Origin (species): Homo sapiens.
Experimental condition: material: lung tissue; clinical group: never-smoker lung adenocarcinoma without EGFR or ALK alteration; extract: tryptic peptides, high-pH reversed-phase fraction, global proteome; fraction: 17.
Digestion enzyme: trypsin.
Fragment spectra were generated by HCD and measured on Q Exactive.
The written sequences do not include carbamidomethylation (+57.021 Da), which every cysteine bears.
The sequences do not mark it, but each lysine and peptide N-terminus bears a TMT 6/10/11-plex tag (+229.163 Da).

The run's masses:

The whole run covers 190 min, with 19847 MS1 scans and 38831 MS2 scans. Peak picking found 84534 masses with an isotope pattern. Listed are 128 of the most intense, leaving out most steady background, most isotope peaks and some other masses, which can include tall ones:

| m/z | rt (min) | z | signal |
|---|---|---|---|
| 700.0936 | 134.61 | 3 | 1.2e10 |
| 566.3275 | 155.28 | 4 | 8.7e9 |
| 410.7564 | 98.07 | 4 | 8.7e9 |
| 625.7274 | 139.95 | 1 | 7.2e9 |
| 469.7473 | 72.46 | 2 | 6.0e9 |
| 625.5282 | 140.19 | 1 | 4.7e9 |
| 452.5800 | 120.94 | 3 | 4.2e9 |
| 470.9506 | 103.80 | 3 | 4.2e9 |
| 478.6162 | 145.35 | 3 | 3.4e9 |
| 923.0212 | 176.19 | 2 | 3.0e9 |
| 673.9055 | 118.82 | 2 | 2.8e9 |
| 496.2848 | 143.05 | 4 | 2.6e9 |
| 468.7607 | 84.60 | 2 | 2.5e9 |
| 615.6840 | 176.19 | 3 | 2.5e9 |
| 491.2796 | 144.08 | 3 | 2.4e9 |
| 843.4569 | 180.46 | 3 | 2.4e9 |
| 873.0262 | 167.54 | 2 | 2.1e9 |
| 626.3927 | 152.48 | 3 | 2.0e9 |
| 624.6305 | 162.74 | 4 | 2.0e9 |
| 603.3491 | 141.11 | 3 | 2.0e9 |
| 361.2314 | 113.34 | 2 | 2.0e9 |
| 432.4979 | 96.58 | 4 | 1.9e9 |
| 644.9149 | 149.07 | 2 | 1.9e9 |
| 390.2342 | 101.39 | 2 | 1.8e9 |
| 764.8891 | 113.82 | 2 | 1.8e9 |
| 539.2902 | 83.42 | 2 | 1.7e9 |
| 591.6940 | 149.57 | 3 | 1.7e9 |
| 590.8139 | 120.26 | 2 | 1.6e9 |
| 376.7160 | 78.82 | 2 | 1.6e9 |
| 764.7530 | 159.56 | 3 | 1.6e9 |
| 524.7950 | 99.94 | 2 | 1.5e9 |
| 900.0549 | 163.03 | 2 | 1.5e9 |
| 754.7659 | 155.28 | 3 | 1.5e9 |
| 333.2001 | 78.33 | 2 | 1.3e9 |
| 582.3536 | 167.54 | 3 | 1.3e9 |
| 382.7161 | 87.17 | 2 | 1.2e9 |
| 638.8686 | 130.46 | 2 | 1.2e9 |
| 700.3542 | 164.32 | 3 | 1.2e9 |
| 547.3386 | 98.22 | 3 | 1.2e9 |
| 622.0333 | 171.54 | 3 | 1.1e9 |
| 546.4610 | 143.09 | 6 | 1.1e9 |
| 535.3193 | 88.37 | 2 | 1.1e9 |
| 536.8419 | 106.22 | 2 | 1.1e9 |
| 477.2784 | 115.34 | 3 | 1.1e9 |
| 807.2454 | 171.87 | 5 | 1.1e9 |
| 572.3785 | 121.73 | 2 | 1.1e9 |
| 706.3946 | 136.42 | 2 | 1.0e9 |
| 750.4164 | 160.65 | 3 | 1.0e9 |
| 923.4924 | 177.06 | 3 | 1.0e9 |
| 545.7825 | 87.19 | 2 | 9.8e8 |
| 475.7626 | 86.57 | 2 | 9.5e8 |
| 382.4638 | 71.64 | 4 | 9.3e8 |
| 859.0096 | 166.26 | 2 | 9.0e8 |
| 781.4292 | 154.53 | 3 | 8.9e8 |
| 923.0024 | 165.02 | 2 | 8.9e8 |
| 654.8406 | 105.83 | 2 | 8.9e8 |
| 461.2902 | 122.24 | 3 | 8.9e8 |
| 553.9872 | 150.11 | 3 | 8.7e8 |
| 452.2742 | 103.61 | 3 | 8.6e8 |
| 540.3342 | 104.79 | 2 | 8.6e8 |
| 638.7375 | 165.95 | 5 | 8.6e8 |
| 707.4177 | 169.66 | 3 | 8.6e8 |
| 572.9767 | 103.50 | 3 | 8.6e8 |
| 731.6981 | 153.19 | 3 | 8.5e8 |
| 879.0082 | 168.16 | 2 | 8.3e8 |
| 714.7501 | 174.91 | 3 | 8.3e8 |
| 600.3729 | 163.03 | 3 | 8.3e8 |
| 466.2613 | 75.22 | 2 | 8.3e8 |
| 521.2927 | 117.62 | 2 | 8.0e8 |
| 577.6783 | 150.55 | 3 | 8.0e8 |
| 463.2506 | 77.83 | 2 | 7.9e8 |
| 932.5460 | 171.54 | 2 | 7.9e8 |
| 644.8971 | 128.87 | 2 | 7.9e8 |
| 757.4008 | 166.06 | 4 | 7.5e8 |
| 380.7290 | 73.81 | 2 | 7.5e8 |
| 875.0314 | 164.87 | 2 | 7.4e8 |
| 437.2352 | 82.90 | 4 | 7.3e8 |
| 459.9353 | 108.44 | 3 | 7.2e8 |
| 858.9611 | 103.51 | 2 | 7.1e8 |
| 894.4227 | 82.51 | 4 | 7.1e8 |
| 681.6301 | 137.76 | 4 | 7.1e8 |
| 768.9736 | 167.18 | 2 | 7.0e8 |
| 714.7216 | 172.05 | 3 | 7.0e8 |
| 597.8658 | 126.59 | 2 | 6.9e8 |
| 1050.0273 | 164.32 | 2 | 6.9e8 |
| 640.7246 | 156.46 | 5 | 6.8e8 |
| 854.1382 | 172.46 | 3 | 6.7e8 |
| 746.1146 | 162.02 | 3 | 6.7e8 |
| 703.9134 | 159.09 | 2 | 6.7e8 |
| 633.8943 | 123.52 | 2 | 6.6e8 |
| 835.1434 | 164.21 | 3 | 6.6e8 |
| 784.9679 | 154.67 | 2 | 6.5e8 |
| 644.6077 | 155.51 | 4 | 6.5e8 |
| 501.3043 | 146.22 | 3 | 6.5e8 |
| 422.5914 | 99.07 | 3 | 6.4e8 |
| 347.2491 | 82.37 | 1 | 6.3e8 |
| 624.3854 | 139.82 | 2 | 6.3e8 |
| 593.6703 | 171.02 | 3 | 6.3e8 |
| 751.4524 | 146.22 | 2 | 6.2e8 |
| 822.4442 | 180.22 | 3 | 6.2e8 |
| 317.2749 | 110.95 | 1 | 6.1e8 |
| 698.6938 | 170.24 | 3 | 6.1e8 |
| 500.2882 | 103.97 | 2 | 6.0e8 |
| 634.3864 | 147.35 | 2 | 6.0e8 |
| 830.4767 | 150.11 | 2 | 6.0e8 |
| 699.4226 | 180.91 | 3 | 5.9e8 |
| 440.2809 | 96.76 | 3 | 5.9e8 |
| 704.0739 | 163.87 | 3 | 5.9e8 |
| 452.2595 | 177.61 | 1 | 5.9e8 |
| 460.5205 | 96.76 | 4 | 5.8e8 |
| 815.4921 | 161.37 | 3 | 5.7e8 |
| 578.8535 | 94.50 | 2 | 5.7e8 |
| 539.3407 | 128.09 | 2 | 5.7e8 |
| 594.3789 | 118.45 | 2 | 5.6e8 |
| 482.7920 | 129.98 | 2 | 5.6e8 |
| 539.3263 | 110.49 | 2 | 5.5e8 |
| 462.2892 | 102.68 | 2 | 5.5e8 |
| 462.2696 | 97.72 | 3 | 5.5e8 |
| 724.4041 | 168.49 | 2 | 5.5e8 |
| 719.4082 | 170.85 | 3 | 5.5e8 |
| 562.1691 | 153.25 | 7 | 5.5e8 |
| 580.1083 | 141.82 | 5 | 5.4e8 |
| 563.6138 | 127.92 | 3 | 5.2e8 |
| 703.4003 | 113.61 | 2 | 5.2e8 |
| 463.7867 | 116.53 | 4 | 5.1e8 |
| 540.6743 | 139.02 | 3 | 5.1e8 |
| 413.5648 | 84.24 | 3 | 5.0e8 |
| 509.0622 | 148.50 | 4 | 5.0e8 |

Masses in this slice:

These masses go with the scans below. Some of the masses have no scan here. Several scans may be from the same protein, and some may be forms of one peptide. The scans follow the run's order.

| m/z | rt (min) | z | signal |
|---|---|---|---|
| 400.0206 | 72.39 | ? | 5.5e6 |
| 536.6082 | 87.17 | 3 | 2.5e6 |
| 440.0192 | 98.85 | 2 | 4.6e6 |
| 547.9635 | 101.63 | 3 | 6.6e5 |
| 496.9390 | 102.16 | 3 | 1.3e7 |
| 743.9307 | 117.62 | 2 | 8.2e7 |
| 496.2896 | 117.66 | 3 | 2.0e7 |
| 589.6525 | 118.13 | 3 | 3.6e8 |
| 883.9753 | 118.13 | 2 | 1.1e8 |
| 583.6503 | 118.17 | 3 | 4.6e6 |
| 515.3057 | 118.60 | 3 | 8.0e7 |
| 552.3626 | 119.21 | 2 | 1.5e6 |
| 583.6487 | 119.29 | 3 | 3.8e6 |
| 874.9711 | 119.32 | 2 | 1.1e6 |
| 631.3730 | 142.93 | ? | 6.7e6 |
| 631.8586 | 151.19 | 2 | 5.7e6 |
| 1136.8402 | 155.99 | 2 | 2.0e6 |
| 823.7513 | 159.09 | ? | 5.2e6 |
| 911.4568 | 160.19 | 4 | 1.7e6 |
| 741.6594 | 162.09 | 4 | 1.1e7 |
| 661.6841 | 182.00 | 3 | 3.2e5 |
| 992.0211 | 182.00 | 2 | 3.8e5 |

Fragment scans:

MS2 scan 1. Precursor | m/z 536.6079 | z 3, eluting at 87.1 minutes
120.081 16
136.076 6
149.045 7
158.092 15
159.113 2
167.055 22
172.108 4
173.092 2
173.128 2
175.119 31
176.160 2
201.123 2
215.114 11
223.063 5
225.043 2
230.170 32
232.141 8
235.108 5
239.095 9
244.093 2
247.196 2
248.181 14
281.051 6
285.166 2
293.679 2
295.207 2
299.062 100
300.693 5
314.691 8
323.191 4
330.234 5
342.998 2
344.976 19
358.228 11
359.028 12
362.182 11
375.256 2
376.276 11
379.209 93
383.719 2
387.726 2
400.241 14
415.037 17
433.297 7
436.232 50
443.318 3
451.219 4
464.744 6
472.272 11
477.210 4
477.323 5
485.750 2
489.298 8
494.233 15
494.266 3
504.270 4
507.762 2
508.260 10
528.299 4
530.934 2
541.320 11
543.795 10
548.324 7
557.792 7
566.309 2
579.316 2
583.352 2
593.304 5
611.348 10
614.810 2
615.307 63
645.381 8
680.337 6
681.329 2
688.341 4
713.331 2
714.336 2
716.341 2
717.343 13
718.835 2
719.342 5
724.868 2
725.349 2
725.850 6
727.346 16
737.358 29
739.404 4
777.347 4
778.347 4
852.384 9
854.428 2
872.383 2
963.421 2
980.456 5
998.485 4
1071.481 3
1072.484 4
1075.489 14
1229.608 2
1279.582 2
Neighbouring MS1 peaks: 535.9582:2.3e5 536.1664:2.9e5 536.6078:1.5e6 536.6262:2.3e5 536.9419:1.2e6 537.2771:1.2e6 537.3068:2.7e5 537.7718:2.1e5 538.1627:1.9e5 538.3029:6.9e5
Peptide: QNRQDGSVDFGR - 0.99
Source protein: Fibrinogen beta chain (FGB, P02675)
Interpreted peaks:
m/z 175.119: y1
m/z 232.141: y2
m/z 379.209: y3
m/z 494.233: y4
m/z 593.304: y5
m/z 680.337: y6
m/z 737.358: y7
m/z 852.384: y8
m/z 358.228: b1
m/z 472.272: b2
m/z 314.691: b3++
m/z 436.232: b5++
m/z 464.744: b6++
m/z 508.260: b7++
m/z 557.792: b8++
m/z 1229.608: b9
m/z 615.307: b9++
m/z 158.092: y1-NH3
m/z 215.114: y2-NH3
m/z 362.182: y3-NH3
m/z 477.210: y4-NH3
m/z 719.342: y7-H2O
m/z 963.421: y9-NH3
m/z 611.348: b3-NH3
m/z 739.404: b4-NH3
m/z 854.428: b5-NH3
m/z 998.485: b7-NH3
m/z 330.234: a1
m/z 530.934: parent-NH3+++
m/z 244.093: internal QD
m/z 285.166: internal RQ
m/z 120.081: immonium F
m/z 230.170: whole tag

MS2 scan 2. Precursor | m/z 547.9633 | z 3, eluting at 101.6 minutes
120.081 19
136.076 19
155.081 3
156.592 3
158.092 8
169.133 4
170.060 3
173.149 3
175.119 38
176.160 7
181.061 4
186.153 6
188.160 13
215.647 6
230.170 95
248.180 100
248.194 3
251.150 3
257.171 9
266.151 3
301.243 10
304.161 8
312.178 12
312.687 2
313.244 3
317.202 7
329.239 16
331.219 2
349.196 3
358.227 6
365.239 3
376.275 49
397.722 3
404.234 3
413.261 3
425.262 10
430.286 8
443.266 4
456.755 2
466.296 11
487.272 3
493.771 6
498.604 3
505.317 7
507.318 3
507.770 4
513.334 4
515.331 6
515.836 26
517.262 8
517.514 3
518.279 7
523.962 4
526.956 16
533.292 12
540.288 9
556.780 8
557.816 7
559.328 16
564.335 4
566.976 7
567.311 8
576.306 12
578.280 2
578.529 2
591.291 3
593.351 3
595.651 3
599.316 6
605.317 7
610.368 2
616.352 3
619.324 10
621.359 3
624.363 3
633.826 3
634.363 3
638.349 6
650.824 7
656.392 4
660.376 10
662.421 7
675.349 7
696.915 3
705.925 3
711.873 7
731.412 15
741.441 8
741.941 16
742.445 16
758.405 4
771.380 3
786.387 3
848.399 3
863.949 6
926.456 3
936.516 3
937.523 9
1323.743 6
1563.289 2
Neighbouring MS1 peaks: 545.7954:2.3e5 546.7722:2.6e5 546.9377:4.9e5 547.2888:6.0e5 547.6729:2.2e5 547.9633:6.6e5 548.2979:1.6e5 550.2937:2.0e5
Peptide: VTETVM[Oxidation]NGGMK as its M+1 isotope - 0.90
Source protein: Serine/threonine-protein phosphatase 6 regulatory subunit 3 (PPP6R3, Q5H9R7)
Interpreted peaks:
m/z 376.275: y1
m/z 507.318: y2
m/z 564.335: y3
m/z 621.359: y4
m/z 329.239: b1
m/z 430.286: b2
m/z 559.328: b3
m/z 660.376: b4
m/z 741.441: b5-H2O
m/z 301.243: a1
m/z 230.170: whole tag
m/z 742.445: b5-H2O iso1

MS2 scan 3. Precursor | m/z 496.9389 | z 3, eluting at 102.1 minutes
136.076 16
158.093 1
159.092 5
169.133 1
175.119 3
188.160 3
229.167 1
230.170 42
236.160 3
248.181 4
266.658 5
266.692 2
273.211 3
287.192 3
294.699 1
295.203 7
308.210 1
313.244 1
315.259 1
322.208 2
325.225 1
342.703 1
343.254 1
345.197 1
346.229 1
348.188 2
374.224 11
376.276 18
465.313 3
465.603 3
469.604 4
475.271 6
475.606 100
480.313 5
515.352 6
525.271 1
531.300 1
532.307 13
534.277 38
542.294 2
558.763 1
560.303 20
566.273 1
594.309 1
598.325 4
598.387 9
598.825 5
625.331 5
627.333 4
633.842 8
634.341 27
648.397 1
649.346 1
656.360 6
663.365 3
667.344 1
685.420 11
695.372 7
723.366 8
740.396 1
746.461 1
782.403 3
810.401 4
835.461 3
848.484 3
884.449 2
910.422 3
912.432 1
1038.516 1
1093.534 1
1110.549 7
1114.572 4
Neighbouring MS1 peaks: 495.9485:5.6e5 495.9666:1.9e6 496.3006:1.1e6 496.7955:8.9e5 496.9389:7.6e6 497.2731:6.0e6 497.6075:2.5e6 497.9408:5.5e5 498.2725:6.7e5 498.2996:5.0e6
Peptide: GSWYSM[Oxidation]RK - 0.99
Source protein: Fibrinogen beta chain (FGB, P02675)
Interpreted peaks:
m/z 376.276: y1
m/z 266.692: y2++
m/z 287.192: b1
m/z 374.224: b2
m/z 560.303: b3
m/z 723.366: b4
m/z 810.401: b5
m/z 515.352: y2-NH3
m/z 542.294: b3-H2O
m/z 346.229: a2
m/z 532.307: a3
m/z 695.372: a4
m/z 782.403: a5
m/z 475.606: parent-CH4SO+++
m/z 136.076: immonium Y
m/z 159.092: immonium W
m/z 230.170: whole tag

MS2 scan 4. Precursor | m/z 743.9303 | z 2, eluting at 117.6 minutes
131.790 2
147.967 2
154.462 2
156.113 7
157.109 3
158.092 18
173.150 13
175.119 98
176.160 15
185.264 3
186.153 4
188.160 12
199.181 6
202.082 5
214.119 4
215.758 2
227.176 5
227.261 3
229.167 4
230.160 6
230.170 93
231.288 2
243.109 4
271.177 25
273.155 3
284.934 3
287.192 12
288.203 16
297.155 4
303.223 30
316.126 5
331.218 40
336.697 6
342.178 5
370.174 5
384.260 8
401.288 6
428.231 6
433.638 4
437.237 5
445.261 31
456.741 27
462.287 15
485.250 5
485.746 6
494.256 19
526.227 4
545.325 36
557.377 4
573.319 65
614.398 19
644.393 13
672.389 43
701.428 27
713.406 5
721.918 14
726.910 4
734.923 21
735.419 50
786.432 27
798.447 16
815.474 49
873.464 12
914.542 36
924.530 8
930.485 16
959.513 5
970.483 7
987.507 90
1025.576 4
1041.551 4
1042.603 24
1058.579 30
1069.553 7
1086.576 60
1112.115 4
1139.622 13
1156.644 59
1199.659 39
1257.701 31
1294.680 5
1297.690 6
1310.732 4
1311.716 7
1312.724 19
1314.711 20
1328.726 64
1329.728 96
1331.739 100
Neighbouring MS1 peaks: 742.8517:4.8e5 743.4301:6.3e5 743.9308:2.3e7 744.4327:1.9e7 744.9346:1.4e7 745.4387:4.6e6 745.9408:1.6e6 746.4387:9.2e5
Peptide: TNQVNSGGVLLR - 0.99
Source protein: Complement C1q subcomponent subunit C (C1QC, P02747)
Interpreted peaks:
m/z 175.119: y1
m/z 288.203: y2
m/z 401.288: y3
m/z 557.377: y5
m/z 614.398: y6
m/z 701.428: y7
m/z 815.474: y8
m/z 914.542: y9
m/z 1042.603: y10
m/z 1156.644: y11
m/z 331.218: b1
m/z 445.261: b2
m/z 573.319: b3
m/z 672.389: b4
m/z 786.432: b5
m/z 873.464: b6
m/z 930.485: b7
m/z 987.507: b8
m/z 1086.576: b9
m/z 1199.659: b10
m/z 157.109: y1-H2O
m/z 158.092: y1-NH3
m/z 271.177: y2-NH3
m/z 384.260: y3-NH3
m/z 798.447: y8-NH3
m/z 1025.576: y10-NH3
m/z 1139.622: y11-NH3
m/z 428.231: b2-NH3
m/z 970.483: b8-NH3
m/z 1069.553: b9-NH3
m/z 303.223: a1
m/z 545.325: a3
m/z 644.393: a4
m/z 959.513: a8
m/z 1058.579: a9
m/z 734.923: parent-H2O++
m/z 735.419: parent-NH3++
m/z 199.181: internal LL-CO
m/z 202.082: internal NS
m/z 214.119: internal VN
m/z 227.176: internal LL
m/z 243.109: internal NQ
m/z 316.126: internal NSGG
m/z 342.178: internal NQV
m/z 230.170: whole tag

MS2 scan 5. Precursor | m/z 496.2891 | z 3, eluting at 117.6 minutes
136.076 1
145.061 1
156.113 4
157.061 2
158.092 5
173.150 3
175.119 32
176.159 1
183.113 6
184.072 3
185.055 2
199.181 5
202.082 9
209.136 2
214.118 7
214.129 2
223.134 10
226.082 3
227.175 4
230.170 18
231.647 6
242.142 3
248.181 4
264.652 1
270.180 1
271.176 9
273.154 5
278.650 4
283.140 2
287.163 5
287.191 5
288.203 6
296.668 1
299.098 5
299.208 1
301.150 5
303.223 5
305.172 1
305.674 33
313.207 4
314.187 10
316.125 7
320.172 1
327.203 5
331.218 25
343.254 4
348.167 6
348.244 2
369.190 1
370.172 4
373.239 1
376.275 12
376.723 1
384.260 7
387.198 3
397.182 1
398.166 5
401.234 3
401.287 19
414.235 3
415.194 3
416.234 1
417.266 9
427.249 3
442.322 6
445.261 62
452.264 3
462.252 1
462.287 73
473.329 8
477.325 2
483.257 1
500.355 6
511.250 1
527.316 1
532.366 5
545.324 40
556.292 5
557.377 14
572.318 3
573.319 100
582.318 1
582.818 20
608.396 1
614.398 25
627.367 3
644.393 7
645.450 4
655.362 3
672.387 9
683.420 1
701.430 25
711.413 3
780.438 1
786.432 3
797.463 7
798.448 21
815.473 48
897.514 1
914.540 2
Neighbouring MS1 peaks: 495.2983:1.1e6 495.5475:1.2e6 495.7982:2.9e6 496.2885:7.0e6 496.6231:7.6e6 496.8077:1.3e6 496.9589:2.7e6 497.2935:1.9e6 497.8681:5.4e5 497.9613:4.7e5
The same neutral mass as scan 4, in a different charge state and at about the same time. The peaks in common include scan 4's y1, y2, y3, y5, y6, y7, y8 and y9.
Peptide: TNQVNSGGVLLR - 0.99
Source protein: Complement C1q subcomponent subunit C (C1QC, P02747)
Interpreted peaks:
m/z 175.119: y1
m/z 288.203: y2
m/z 401.287: y3
m/z 500.355: y4
m/z 557.377: y5
m/z 614.398: y6
m/z 701.430: y7
m/z 815.473: y8
m/z 914.540: y9
m/z 331.218: b1
m/z 445.261: b2
m/z 573.319: b3
m/z 672.387: b4
m/z 786.432: b5
m/z 158.092: y1-NH3
m/z 271.176: y2-NH3
m/z 384.260: y3-NH3
m/z 683.420: y7-H2O
m/z 797.463: y8-H2O
m/z 798.448: y8-NH3
m/z 897.514: y9-NH3
m/z 427.249: b2-H2O
m/z 556.292: b3-NH3
m/z 655.362: b4-NH3
m/z 303.223: a1
m/z 417.266: a2
m/z 545.324: a3
m/z 644.393: a4
m/z 145.061: internal SG
m/z 184.072: internal NS-H2O
m/z 199.181: internal LL-CO
m/z 202.082: internal NS
m/z 214.118: internal VN
m/z 227.175: internal LL
m/z 270.180: internal GVL
m/z 283.140: internal VNS-H2O
m/z 301.150: internal VNS
m/z 316.125: internal NSGG
m/z 327.203: internal GGVL
m/z 230.170: whole tag

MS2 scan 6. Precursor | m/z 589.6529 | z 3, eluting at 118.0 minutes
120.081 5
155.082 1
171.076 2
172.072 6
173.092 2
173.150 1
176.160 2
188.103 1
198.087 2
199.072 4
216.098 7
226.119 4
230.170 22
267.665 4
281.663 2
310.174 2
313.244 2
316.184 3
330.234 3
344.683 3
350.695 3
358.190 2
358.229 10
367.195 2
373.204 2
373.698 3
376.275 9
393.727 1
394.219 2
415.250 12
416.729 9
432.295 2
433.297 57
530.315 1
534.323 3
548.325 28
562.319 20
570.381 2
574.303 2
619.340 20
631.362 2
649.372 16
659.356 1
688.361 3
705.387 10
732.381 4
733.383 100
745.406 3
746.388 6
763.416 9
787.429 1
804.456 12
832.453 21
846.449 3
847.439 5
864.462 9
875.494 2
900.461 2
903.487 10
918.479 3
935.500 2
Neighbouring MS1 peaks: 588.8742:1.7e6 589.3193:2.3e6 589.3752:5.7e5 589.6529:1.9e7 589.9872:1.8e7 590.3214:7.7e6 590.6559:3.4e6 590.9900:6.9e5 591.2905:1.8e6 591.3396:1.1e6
Peptide: QGFGNVATNTDGK - 0.99
Source protein: Fibrinogen beta chain (FGB, P02675)
Interpreted peaks:
m/z 376.275: y1
m/z 433.297: y2
m/z 548.325: y3
m/z 649.372: y4
m/z 763.416: y5
m/z 864.462: y6
m/z 935.500: y7
m/z 358.229: b1
m/z 415.250: b2
m/z 562.319: b3
m/z 619.340: b4
m/z 733.383: b5
m/z 832.453: b6
m/z 903.487: b7
m/z 530.315: y3-H2O
m/z 631.362: y4-H2O
m/z 316.184: y4-H2O++
m/z 745.406: y5-H2O
m/z 746.388: y5-NH3
m/z 373.204: y5-H2O++
m/z 373.698: y5-NH3++
m/z 846.449: y6-H2O
m/z 847.439: y6-NH3
m/z 918.479: y7-NH3
m/z 330.234: a1
m/z 534.323: a3
m/z 705.387: a5
m/z 804.456: a6
m/z 875.494: a7
m/z 155.082: internal AT-H2O
m/z 172.072: internal GN
m/z 173.092: internal AT
m/z 188.103: internal TN-CO
m/z 198.087: internal TN-H2O
m/z 216.098: internal TN
m/z 120.081: immonium F
m/z 230.170: whole tag

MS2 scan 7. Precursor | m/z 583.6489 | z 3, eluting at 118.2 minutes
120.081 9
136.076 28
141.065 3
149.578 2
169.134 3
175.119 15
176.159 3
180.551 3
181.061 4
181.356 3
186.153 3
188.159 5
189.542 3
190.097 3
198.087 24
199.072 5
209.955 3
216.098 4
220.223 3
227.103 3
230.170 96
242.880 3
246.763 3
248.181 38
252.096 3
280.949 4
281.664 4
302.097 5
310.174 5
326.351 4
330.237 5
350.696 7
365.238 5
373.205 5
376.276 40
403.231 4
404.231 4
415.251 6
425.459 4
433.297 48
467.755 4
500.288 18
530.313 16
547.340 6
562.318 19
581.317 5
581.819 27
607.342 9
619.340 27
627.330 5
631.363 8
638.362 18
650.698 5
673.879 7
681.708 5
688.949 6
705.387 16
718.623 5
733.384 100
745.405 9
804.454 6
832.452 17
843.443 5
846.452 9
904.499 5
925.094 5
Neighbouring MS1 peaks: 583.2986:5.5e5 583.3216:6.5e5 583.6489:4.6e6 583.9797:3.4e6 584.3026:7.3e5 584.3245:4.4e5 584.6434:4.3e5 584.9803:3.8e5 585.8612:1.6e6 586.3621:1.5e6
Relative to scan 6, the neutral mass is about 18.01 Da lighter. The peaks in common include that scan's b2, b3, b4, b5, b6, y1 and y2. Moved by the same mass: scan 6's y3 to 530.313, y4 to 631.363, y5 to 745.405, y6 to 846.452.
Peptide: QGFGNVATNTD[Dehydrated]GK - 0.90
Source protein: Fibrinogen beta chain (FGB, P02675)
Interpreted peaks:
m/z 376.276: y1
m/z 433.297: y2
m/z 530.313: y3
m/z 631.363: y4
m/z 745.405: y5
m/z 373.205: y5++
m/z 846.452: y6
m/z 415.251: b2
m/z 562.318: b3
m/z 619.340: b4
m/z 733.384: b5
m/z 832.452: b6
m/z 330.237: a1
m/z 705.387: a5
m/z 804.454: a6
m/z 181.061: internal TD[Dehydrated]-H2O
m/z 198.087: internal TN-H2O
m/z 199.072: internal TD[Dehydrated]
m/z 216.098: internal TN
m/z 120.081: immonium F
m/z 230.170: whole tag

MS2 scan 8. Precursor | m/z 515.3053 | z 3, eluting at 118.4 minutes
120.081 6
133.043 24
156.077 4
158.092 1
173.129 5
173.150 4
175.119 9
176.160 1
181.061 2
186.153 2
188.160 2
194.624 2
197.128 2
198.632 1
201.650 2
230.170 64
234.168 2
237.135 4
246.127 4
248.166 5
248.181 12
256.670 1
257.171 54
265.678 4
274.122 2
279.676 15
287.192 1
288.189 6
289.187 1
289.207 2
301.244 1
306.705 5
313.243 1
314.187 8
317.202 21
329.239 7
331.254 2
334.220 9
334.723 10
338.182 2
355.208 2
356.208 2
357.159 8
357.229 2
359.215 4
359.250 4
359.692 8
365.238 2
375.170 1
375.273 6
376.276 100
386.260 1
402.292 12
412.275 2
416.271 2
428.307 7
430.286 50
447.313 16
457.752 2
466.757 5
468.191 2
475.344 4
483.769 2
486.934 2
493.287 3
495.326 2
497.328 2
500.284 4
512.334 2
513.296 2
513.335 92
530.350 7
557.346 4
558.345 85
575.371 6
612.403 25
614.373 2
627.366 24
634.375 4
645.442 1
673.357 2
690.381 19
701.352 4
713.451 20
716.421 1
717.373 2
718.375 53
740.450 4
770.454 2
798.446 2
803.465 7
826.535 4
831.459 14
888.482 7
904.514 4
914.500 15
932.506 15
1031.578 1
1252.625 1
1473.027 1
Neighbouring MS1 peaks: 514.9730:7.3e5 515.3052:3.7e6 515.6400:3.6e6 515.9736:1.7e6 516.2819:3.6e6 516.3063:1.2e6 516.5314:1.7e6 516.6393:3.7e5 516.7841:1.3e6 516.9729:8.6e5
Peptide: SIQCLTVHK - 0.99
Source protein: WD repeat-containing protein 1 (WDR1, O75083)
Interpreted peaks:
m/z 376.276: y1
m/z 513.335: y2
m/z 257.171: y2++
m/z 612.403: y3
m/z 306.705: y3++
m/z 713.451: y4
m/z 357.229: y4++
m/z 826.535: y5
m/z 317.202: b1
m/z 430.286: b2
m/z 558.345: b3
m/z 718.375: b4
m/z 831.459: b5
m/z 932.506: b6
m/z 1031.578: b7
m/z 359.250: y1-NH3
m/z 495.326: y2-H2O
m/z 412.275: b2-H2O
m/z 701.352: b4-NH3
m/z 914.500: b6-H2O
m/z 289.207: a1
m/z 402.292: a2
m/z 530.350: a3
m/z 690.381: a4
m/z 803.465: a5
m/z 904.514: a6
m/z 237.135: internal VH
m/z 246.127: internal CL-CO
m/z 274.122: internal CL
m/z 338.182: internal TVH
m/z 357.159: internal CLT-H2O
m/z 375.170: internal CLT
m/z 133.043: immonium C(cam)
m/z 230.170: whole tag

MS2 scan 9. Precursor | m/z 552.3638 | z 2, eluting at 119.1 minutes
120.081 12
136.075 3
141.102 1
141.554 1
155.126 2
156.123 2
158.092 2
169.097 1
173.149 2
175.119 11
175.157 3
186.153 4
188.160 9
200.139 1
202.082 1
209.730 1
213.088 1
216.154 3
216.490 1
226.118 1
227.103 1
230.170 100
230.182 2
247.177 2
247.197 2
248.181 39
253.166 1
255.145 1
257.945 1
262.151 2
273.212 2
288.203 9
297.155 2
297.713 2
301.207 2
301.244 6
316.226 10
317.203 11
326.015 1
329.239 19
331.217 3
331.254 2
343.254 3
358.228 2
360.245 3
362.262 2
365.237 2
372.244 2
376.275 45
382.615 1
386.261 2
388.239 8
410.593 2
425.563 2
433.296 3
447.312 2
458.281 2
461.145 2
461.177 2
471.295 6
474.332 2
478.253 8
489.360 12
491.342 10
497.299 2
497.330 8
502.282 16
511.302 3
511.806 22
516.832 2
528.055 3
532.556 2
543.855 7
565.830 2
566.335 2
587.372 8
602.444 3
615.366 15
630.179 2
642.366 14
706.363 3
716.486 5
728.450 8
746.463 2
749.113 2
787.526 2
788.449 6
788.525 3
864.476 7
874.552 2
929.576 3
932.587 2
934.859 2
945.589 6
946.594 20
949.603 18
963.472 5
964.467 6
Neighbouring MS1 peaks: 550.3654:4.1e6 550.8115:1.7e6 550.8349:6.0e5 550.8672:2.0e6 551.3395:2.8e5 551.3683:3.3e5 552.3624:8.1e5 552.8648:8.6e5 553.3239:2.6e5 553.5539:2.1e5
Peptide: no reliable match

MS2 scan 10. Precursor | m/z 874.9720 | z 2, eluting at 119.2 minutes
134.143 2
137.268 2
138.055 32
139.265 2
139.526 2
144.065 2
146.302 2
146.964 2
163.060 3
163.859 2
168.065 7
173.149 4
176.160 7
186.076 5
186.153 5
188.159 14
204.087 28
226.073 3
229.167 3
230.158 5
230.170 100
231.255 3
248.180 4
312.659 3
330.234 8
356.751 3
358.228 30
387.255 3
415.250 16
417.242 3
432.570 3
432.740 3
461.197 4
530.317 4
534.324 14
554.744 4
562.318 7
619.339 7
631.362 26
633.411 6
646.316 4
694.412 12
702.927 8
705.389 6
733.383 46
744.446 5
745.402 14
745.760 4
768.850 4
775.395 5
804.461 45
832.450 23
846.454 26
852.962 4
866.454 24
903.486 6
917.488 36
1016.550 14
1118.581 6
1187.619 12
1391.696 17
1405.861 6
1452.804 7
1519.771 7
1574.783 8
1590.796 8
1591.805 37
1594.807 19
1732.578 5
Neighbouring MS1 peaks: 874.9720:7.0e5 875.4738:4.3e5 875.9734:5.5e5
Same neutral mass as scan 7, in a different charge state. Recurring here: scan 7's b3, b4, b5, b6, y3, y4, y5 and y6.
Peptide: QGFGNVATNTD[Dehydrated]GK - 0.85
Source protein: Fibrinogen beta chain (FGB, P02675)
Interpreted peaks:
m/z 530.317: y3
m/z 631.362: y4
m/z 745.402: y5
m/z 846.454: y6
m/z 917.488: y7
m/z 1016.550: y8
m/z 1187.619: y10
m/z 1391.696: y12
m/z 358.228: b1
m/z 415.250: b2
m/z 562.318: b3
m/z 619.339: b4
m/z 733.383: b5
m/z 832.450: b6
m/z 903.486: b7
m/z 1118.581: b9
m/z 330.234: a1
m/z 387.255: a2
m/z 534.324: a3
m/z 705.389: a5
m/z 866.454: parent-NH3++
m/z 230.170: whole tag

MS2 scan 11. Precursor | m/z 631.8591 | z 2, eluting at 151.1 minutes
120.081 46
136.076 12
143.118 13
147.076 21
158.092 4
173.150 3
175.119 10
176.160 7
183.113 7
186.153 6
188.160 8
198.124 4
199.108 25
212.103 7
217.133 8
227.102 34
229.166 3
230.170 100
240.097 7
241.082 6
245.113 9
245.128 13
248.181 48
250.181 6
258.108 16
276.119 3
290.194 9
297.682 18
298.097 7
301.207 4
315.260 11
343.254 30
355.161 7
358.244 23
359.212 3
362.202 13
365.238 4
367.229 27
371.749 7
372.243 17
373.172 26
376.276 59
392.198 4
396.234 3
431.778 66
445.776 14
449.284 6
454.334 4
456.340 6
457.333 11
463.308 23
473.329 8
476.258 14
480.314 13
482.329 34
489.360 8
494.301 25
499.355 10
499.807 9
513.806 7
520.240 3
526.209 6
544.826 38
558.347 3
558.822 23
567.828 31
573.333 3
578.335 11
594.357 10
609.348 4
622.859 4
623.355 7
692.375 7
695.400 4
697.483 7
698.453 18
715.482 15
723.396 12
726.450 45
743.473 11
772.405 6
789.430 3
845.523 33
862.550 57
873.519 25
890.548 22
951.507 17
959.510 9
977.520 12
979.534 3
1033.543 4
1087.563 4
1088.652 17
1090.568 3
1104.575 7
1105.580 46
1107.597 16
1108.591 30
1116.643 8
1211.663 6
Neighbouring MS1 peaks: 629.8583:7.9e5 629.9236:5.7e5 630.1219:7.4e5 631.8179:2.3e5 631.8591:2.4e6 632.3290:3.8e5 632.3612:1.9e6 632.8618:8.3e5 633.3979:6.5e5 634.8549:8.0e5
Peptide: IRPFFPQ[Deamidated]Q - 0.99
Source protein: Fibrinogen beta chain (FGB, P02675)
Interpreted peaks:
m/z 147.076: y1
m/z 276.119: y2
m/z 373.172: y3
m/z 520.240: y4
m/z 343.254: b1
m/z 499.355: b2
m/z 743.473: b4
m/z 372.243: b4++
m/z 890.548: b5
m/z 445.776: b5++
m/z 494.301: b6++
m/z 1116.643: b7
m/z 558.822: b7++
m/z 258.108: y2-H2O
m/z 355.161: y3-H2O
m/z 482.329: b2-NH3
m/z 726.450: b4-NH3
m/z 873.519: b5-NH3
m/z 315.260: a1
m/z 715.482: a4
m/z 862.550: a5
m/z 622.859: parent-H2O++
m/z 392.198: internal PFF
m/z 120.081: immonium F
m/z 230.170: whole tag

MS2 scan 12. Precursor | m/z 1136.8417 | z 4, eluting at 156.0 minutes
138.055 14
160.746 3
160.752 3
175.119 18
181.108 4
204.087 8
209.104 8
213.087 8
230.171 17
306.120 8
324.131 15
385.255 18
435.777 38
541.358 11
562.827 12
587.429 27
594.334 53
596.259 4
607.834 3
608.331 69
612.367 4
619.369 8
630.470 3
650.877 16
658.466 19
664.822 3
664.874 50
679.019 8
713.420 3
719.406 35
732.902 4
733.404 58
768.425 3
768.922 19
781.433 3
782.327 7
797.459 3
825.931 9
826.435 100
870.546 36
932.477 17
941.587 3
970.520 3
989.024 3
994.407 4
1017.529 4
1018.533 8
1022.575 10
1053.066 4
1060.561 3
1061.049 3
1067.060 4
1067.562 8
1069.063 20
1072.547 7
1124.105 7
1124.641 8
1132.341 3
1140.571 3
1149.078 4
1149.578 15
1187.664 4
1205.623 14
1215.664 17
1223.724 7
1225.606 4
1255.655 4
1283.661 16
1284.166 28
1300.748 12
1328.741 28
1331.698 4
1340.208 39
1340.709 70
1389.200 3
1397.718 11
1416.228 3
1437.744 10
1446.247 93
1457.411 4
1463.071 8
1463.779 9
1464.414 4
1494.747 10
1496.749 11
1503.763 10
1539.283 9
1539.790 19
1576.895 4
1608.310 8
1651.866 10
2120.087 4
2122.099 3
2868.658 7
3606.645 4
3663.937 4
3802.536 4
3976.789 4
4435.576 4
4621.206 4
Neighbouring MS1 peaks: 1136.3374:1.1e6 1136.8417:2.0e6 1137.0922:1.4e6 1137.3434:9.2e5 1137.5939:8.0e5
Peptide: KAPDAGGCLHADPDLGVLCPTGCQLQEALLQQERPIR as its M+2 isotope - 0.99
Source protein: Fibrinogen beta chain (FGB, P02675)
Interpreted peaks:
m/z 175.119: y1
m/z 385.255: y3
m/z 541.358: y4
m/z 1223.724: y10
m/z 612.367: y10++
m/z 797.459: y13++
m/z 1069.063: y18++
m/z 1149.078: y19++
m/z 1205.623: y20++
m/z 1283.661: y22++
m/z 1340.208: y23++
m/z 1397.718: y24++
m/z 1446.247: y25++
m/z 1503.763: y26++
m/z 1539.283: y27++
m/z 587.429: b1
m/z 658.466: b2
m/z 870.546: b4
m/z 435.777: b4++
m/z 941.587: b5
m/z 1215.664: b8
m/z 608.331: b8++
m/z 1328.741: b9
m/z 664.874: b9++
m/z 733.404: b10++
m/z 768.922: b11++
m/z 1651.866: b12
m/z 826.435: b12++
m/z 932.477: b14++
m/z 989.024: b15++
m/z 1017.529: b16++
m/z 1067.060: b17++
m/z 781.433: y6-NH3
m/z 1022.575: y8-NH3
m/z 1576.895: y13-NH3
m/z 2120.087: y18-NH3
m/z 1140.571: y19-NH3++
m/z 1331.698: y23-NH3++
m/z 1389.200: y24-NH3++
m/z 1437.744: y25-NH3++
m/z 1494.747: y26-H2O++
m/z 630.470: a2
m/z 1187.664: a8
m/z 1300.748: a9
m/z 181.108: internal HA-CO
m/z 209.104: internal HA
m/z 213.087: internal PD
m/z 324.131: internal HAD
m/z 230.171: whole tag
m/z 1067.562: b17++ iso1
m/z 1149.578: y19++ iso1
m/z 1284.166: y22++ iso1
m/z 1340.709: y23++ iso1
m/z 1539.790: y27++ iso1

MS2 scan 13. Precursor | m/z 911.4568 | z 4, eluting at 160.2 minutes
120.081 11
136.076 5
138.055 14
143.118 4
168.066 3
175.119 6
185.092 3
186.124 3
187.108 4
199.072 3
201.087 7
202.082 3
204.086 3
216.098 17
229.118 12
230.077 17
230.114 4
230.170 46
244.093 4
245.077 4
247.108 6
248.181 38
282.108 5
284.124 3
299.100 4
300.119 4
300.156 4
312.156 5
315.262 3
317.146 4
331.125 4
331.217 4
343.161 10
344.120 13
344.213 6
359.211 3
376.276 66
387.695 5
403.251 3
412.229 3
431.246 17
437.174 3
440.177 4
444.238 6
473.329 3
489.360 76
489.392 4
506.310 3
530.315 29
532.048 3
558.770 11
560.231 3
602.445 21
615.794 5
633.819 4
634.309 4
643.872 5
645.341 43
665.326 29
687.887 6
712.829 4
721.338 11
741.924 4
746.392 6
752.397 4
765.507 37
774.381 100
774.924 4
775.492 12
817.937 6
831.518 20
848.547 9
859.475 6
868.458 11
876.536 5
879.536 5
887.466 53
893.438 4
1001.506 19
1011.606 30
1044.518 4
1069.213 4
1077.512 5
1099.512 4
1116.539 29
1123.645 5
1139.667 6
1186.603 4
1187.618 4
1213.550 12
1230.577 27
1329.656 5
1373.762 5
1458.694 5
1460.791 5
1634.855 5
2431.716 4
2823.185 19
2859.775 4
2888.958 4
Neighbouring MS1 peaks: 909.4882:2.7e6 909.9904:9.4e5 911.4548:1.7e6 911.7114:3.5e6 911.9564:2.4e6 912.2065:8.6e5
Peptide: NSVDELNN[Deamidated]NVEAVSQTSSSSFQYM[Oxidation]YLLK - 0.98
Source protein: Fibrinogen beta chain (FGB, P02675)
Interpreted peaks:
m/z 376.276: y1
m/z 489.360: y2
m/z 602.445: y3
m/z 765.507: y4
m/z 344.213: b1
m/z 431.246: b2
m/z 530.315: b3
m/z 645.341: b4
m/z 774.381: b5
m/z 887.466: b6
m/z 1001.506: b7
m/z 1116.539: b8
m/z 1230.577: b9
m/z 1329.656: b10
m/z 1458.694: b11
m/z 848.547: y5-CH4SO
m/z 1011.606: y6-CH4SO
m/z 1139.667: y7-CH4SO
m/z 1373.762: y9-CH4SO
m/z 1460.791: y10-CH4SO
m/z 1634.855: y12-CH4SO
m/z 1099.512: b8-NH3
m/z 1213.550: b9-NH3
m/z 403.251: a2
m/z 746.392: a5
m/z 859.475: a6
m/z 187.108: internal SV
m/z 201.087: internal EA
m/z 202.082: internal NN[Deamidated]-CO
m/z 216.098: internal SQ
m/z 229.118: internal VE
m/z 230.077: internal NN[Deamidated]
m/z 230.114: internal QT
m/z 245.077: internal DE
m/z 300.156: internal VEA
m/z 317.146: internal SQT
m/z 343.161: internal LNN[Deamidated]
m/z 344.120: internal NN[Deamidated]N
m/z 120.081: immonium F
m/z 136.076: immonium Y
m/z 230.170: whole tag

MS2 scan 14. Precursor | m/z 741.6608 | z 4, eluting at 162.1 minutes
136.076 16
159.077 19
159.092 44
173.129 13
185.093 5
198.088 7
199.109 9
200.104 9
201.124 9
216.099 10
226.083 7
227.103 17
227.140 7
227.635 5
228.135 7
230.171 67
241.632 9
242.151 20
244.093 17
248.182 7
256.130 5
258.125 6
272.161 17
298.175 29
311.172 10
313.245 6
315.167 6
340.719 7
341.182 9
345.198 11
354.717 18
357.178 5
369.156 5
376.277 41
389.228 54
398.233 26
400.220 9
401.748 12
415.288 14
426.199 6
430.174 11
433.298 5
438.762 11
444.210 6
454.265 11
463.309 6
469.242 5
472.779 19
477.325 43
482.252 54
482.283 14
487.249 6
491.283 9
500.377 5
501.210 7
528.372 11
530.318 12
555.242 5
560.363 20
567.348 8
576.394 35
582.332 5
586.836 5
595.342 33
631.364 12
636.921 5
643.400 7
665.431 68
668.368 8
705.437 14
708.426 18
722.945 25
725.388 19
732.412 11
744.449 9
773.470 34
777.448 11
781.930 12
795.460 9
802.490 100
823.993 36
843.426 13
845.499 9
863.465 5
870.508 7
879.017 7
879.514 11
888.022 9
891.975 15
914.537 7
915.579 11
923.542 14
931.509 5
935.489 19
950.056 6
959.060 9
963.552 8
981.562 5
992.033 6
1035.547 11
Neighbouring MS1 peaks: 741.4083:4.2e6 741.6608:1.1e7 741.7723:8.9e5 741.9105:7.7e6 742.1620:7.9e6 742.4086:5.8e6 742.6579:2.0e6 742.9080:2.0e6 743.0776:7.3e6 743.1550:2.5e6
Peptide: DHLLSVSLSGYINYLDRNNPSK - 0.90
Source protein: WD repeat-containing protein 1 (WDR1, O75083)
Interpreted peaks:
m/z 376.277: y1
m/z 463.309: y2
m/z 560.363: y3
m/z 472.779: y6++
m/z 586.836: y8++
m/z 668.368: y9++
m/z 725.388: y10++
m/z 781.930: y11++
m/z 863.465: y12++
m/z 891.975: y13++
m/z 935.489: y14++
m/z 992.033: y15++
m/z 1035.547: y16++
m/z 345.198: b1
m/z 241.632: b2++
m/z 595.342: b3
m/z 298.175: b3++
m/z 708.426: b4
m/z 354.717: b4++
m/z 795.460: b5
m/z 398.233: b5++
m/z 981.562: b7
m/z 491.283: b7++
m/z 777.448: b5-H2O
m/z 389.228: b5-H2O++
m/z 438.762: b6-H2O++
m/z 963.552: b7-H2O
m/z 482.283: b7-H2O++
m/z 582.332: b9-H2O++
m/z 454.265: a2
m/z 567.348: a3
m/z 482.252: internal RNNP
m/z 136.076: immonium Y
m/z 230.171: whole tag

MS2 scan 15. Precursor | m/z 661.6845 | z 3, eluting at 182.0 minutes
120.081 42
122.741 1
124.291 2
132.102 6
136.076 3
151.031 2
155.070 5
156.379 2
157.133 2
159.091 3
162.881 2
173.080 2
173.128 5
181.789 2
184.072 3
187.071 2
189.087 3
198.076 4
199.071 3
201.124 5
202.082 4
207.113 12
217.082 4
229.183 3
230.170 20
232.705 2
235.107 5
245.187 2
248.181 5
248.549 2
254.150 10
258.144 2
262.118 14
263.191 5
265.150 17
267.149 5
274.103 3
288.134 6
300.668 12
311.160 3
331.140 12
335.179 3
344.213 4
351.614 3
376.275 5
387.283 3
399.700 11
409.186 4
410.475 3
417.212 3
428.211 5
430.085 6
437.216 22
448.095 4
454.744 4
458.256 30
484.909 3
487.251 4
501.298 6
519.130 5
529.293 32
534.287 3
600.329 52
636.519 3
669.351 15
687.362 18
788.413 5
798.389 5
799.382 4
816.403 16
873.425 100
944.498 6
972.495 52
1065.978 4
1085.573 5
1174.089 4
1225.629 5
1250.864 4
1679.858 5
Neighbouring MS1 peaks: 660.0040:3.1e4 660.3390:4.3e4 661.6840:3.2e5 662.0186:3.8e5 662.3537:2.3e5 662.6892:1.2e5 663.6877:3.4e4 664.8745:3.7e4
Peptide: NNAASEGVLASFFNSLL - 0.99
Source protein: Cytoplasmic dynein 1 light intermediate chain 2 (DYNC1LI2, O43237)
Interpreted peaks:
m/z 132.102: y1
m/z 245.187: y2
m/z 344.213: b1
m/z 458.256: b2
m/z 529.293: b3
m/z 600.329: b4
m/z 687.362: b5
m/z 816.403: b6
m/z 873.425: b7
m/z 972.495: b8
m/z 1085.573: b9
m/z 669.351: b5-H2O
m/z 798.389: b6-H2O
m/z 799.382: b6-NH3
m/z 1225.629: b11-H2O
m/z 501.298: a3
m/z 788.413: a6
m/z 944.498: a8
m/z 173.128: internal SL-CO
m/z 184.072: internal NS-H2O
m/z 187.071: internal EG
m/z 189.087: internal SE-CO
m/z 199.071: internal SE-H2O
m/z 201.124: internal SL
m/z 202.082: internal NS
m/z 207.113: internal SF-CO
m/z 217.082: internal SE
m/z 235.107: internal SF
m/z 262.118: internal FN
m/z 274.103: internal SEG
m/z 409.186: internal FFN
m/z 120.081: immonium F
m/z 230.170: whole tag

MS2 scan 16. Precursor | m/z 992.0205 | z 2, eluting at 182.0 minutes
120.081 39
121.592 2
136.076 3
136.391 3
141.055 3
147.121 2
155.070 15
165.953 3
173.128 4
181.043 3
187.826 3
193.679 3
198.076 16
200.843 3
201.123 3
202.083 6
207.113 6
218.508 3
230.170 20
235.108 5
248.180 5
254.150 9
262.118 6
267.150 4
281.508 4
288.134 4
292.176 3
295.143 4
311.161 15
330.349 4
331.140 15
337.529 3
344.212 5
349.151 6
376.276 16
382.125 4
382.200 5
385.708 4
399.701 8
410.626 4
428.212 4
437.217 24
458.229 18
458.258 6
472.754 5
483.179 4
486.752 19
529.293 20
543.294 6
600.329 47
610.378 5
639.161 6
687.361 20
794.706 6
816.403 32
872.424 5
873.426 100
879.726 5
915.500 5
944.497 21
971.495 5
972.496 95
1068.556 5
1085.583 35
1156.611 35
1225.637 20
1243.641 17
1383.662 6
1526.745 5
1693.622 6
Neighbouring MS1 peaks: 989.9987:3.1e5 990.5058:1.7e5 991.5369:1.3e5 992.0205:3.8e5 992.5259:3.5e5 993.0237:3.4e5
Same neutral mass as scan 15, in a different charge state and at about the same time. The peaks in common include scan 15's b2, b3, b4, b5, b6, b7, b8 and b9.
Peptide: NNAASEGVLASFFNSLL - 0.99
Source protein: Cytoplasmic dynein 1 light intermediate chain 2 (DYNC1LI2, O43237)
Interpreted peaks:
m/z 344.212: b1
m/z 458.258: b2
m/z 529.293: b3
m/z 600.329: b4
m/z 687.361: b5
m/z 816.403: b6
m/z 873.426: b7
m/z 972.496: b8
m/z 1085.583: b9
m/z 1156.611: b10
m/z 1243.641: b11
m/z 1068.556: b9-NH3
m/z 1225.637: b11-H2O
m/z 944.497: a8
m/z 173.128: internal SL-CO
m/z 201.123: internal SL
m/z 202.083: internal NS
m/z 207.113: internal SF-CO
m/z 235.108: internal SF
m/z 262.118: internal FN
m/z 267.150: internal FF-CO
m/z 295.143: internal FF
m/z 331.140: internal FNS-H2O
m/z 349.151: internal FNS
m/z 120.081: immonium F
m/z 230.170: whole tag

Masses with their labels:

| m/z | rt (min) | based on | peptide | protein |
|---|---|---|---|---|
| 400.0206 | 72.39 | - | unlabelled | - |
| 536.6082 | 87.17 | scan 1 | QNRQDGSVDFGR | FGB |
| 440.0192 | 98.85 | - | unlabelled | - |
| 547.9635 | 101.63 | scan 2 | VTETVM[Oxidation]NGGMK as its M+1 isotope | PPP6R3 |
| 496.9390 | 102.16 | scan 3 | GSWYSM[Oxidation]RK | FGB |
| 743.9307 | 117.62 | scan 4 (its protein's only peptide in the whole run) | TNQVNSGGVLLR | C1QC (rests on one peptide) |
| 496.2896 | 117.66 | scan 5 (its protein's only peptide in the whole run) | TNQVNSGGVLLR | C1QC (rests on one peptide) |
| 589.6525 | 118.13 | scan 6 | QGFGNVATNTDGK | FGB |
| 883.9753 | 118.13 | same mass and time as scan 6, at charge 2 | QGFGNVATNTDGK | FGB |
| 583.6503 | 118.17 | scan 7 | QGFGNVATNTD[Dehydrated]GK | FGB |
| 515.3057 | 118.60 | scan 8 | SIQCLTVHK | WDR1 |
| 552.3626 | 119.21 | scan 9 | unlabelled | - |
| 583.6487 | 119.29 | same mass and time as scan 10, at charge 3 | QGFGNVATNTD[Dehydrated]GK | FGB |
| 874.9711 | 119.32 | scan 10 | QGFGNVATNTD[Dehydrated]GK | FGB |
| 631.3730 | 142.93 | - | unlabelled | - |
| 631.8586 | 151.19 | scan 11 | IRPFFPQ[Deamidated]Q | FGB |
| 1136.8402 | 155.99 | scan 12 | KAPDAGGCLHADPDLGVLCPTGCQLQEALLQQERPIR as its M+2 isotope | FGB |
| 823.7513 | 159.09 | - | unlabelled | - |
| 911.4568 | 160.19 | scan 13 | NSVDELNN[Deamidated]NVEAVSQTSSSSFQYM[Oxidation]YLLK | FGB |
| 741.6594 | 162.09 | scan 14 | DHLLSVSLSGYINYLDRNNPSK | WDR1 |
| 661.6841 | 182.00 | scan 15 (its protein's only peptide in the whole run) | NNAASEGVLASFFNSLL | DYNC1LI2 (rests on one peptide) |
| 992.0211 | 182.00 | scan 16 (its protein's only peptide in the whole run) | NNAASEGVLASFFNSLL | DYNC1LI2 (rests on one peptide) |

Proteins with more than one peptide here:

- Scans 1, 3, 6, 7, 10, 11, 12 and 13: 6 peptides of Fibrinogen beta chain (FGB, P02675). These scans cover residues 88-152, 283-294, 301-313, 472-479 and 484-491 of its 491 residues.
- Scans 8 and 14: 2 peptides of WD repeat-containing protein 1 (WDR1, O75083). These scans cover residues 290-311 and 322-330 of its 606 residues.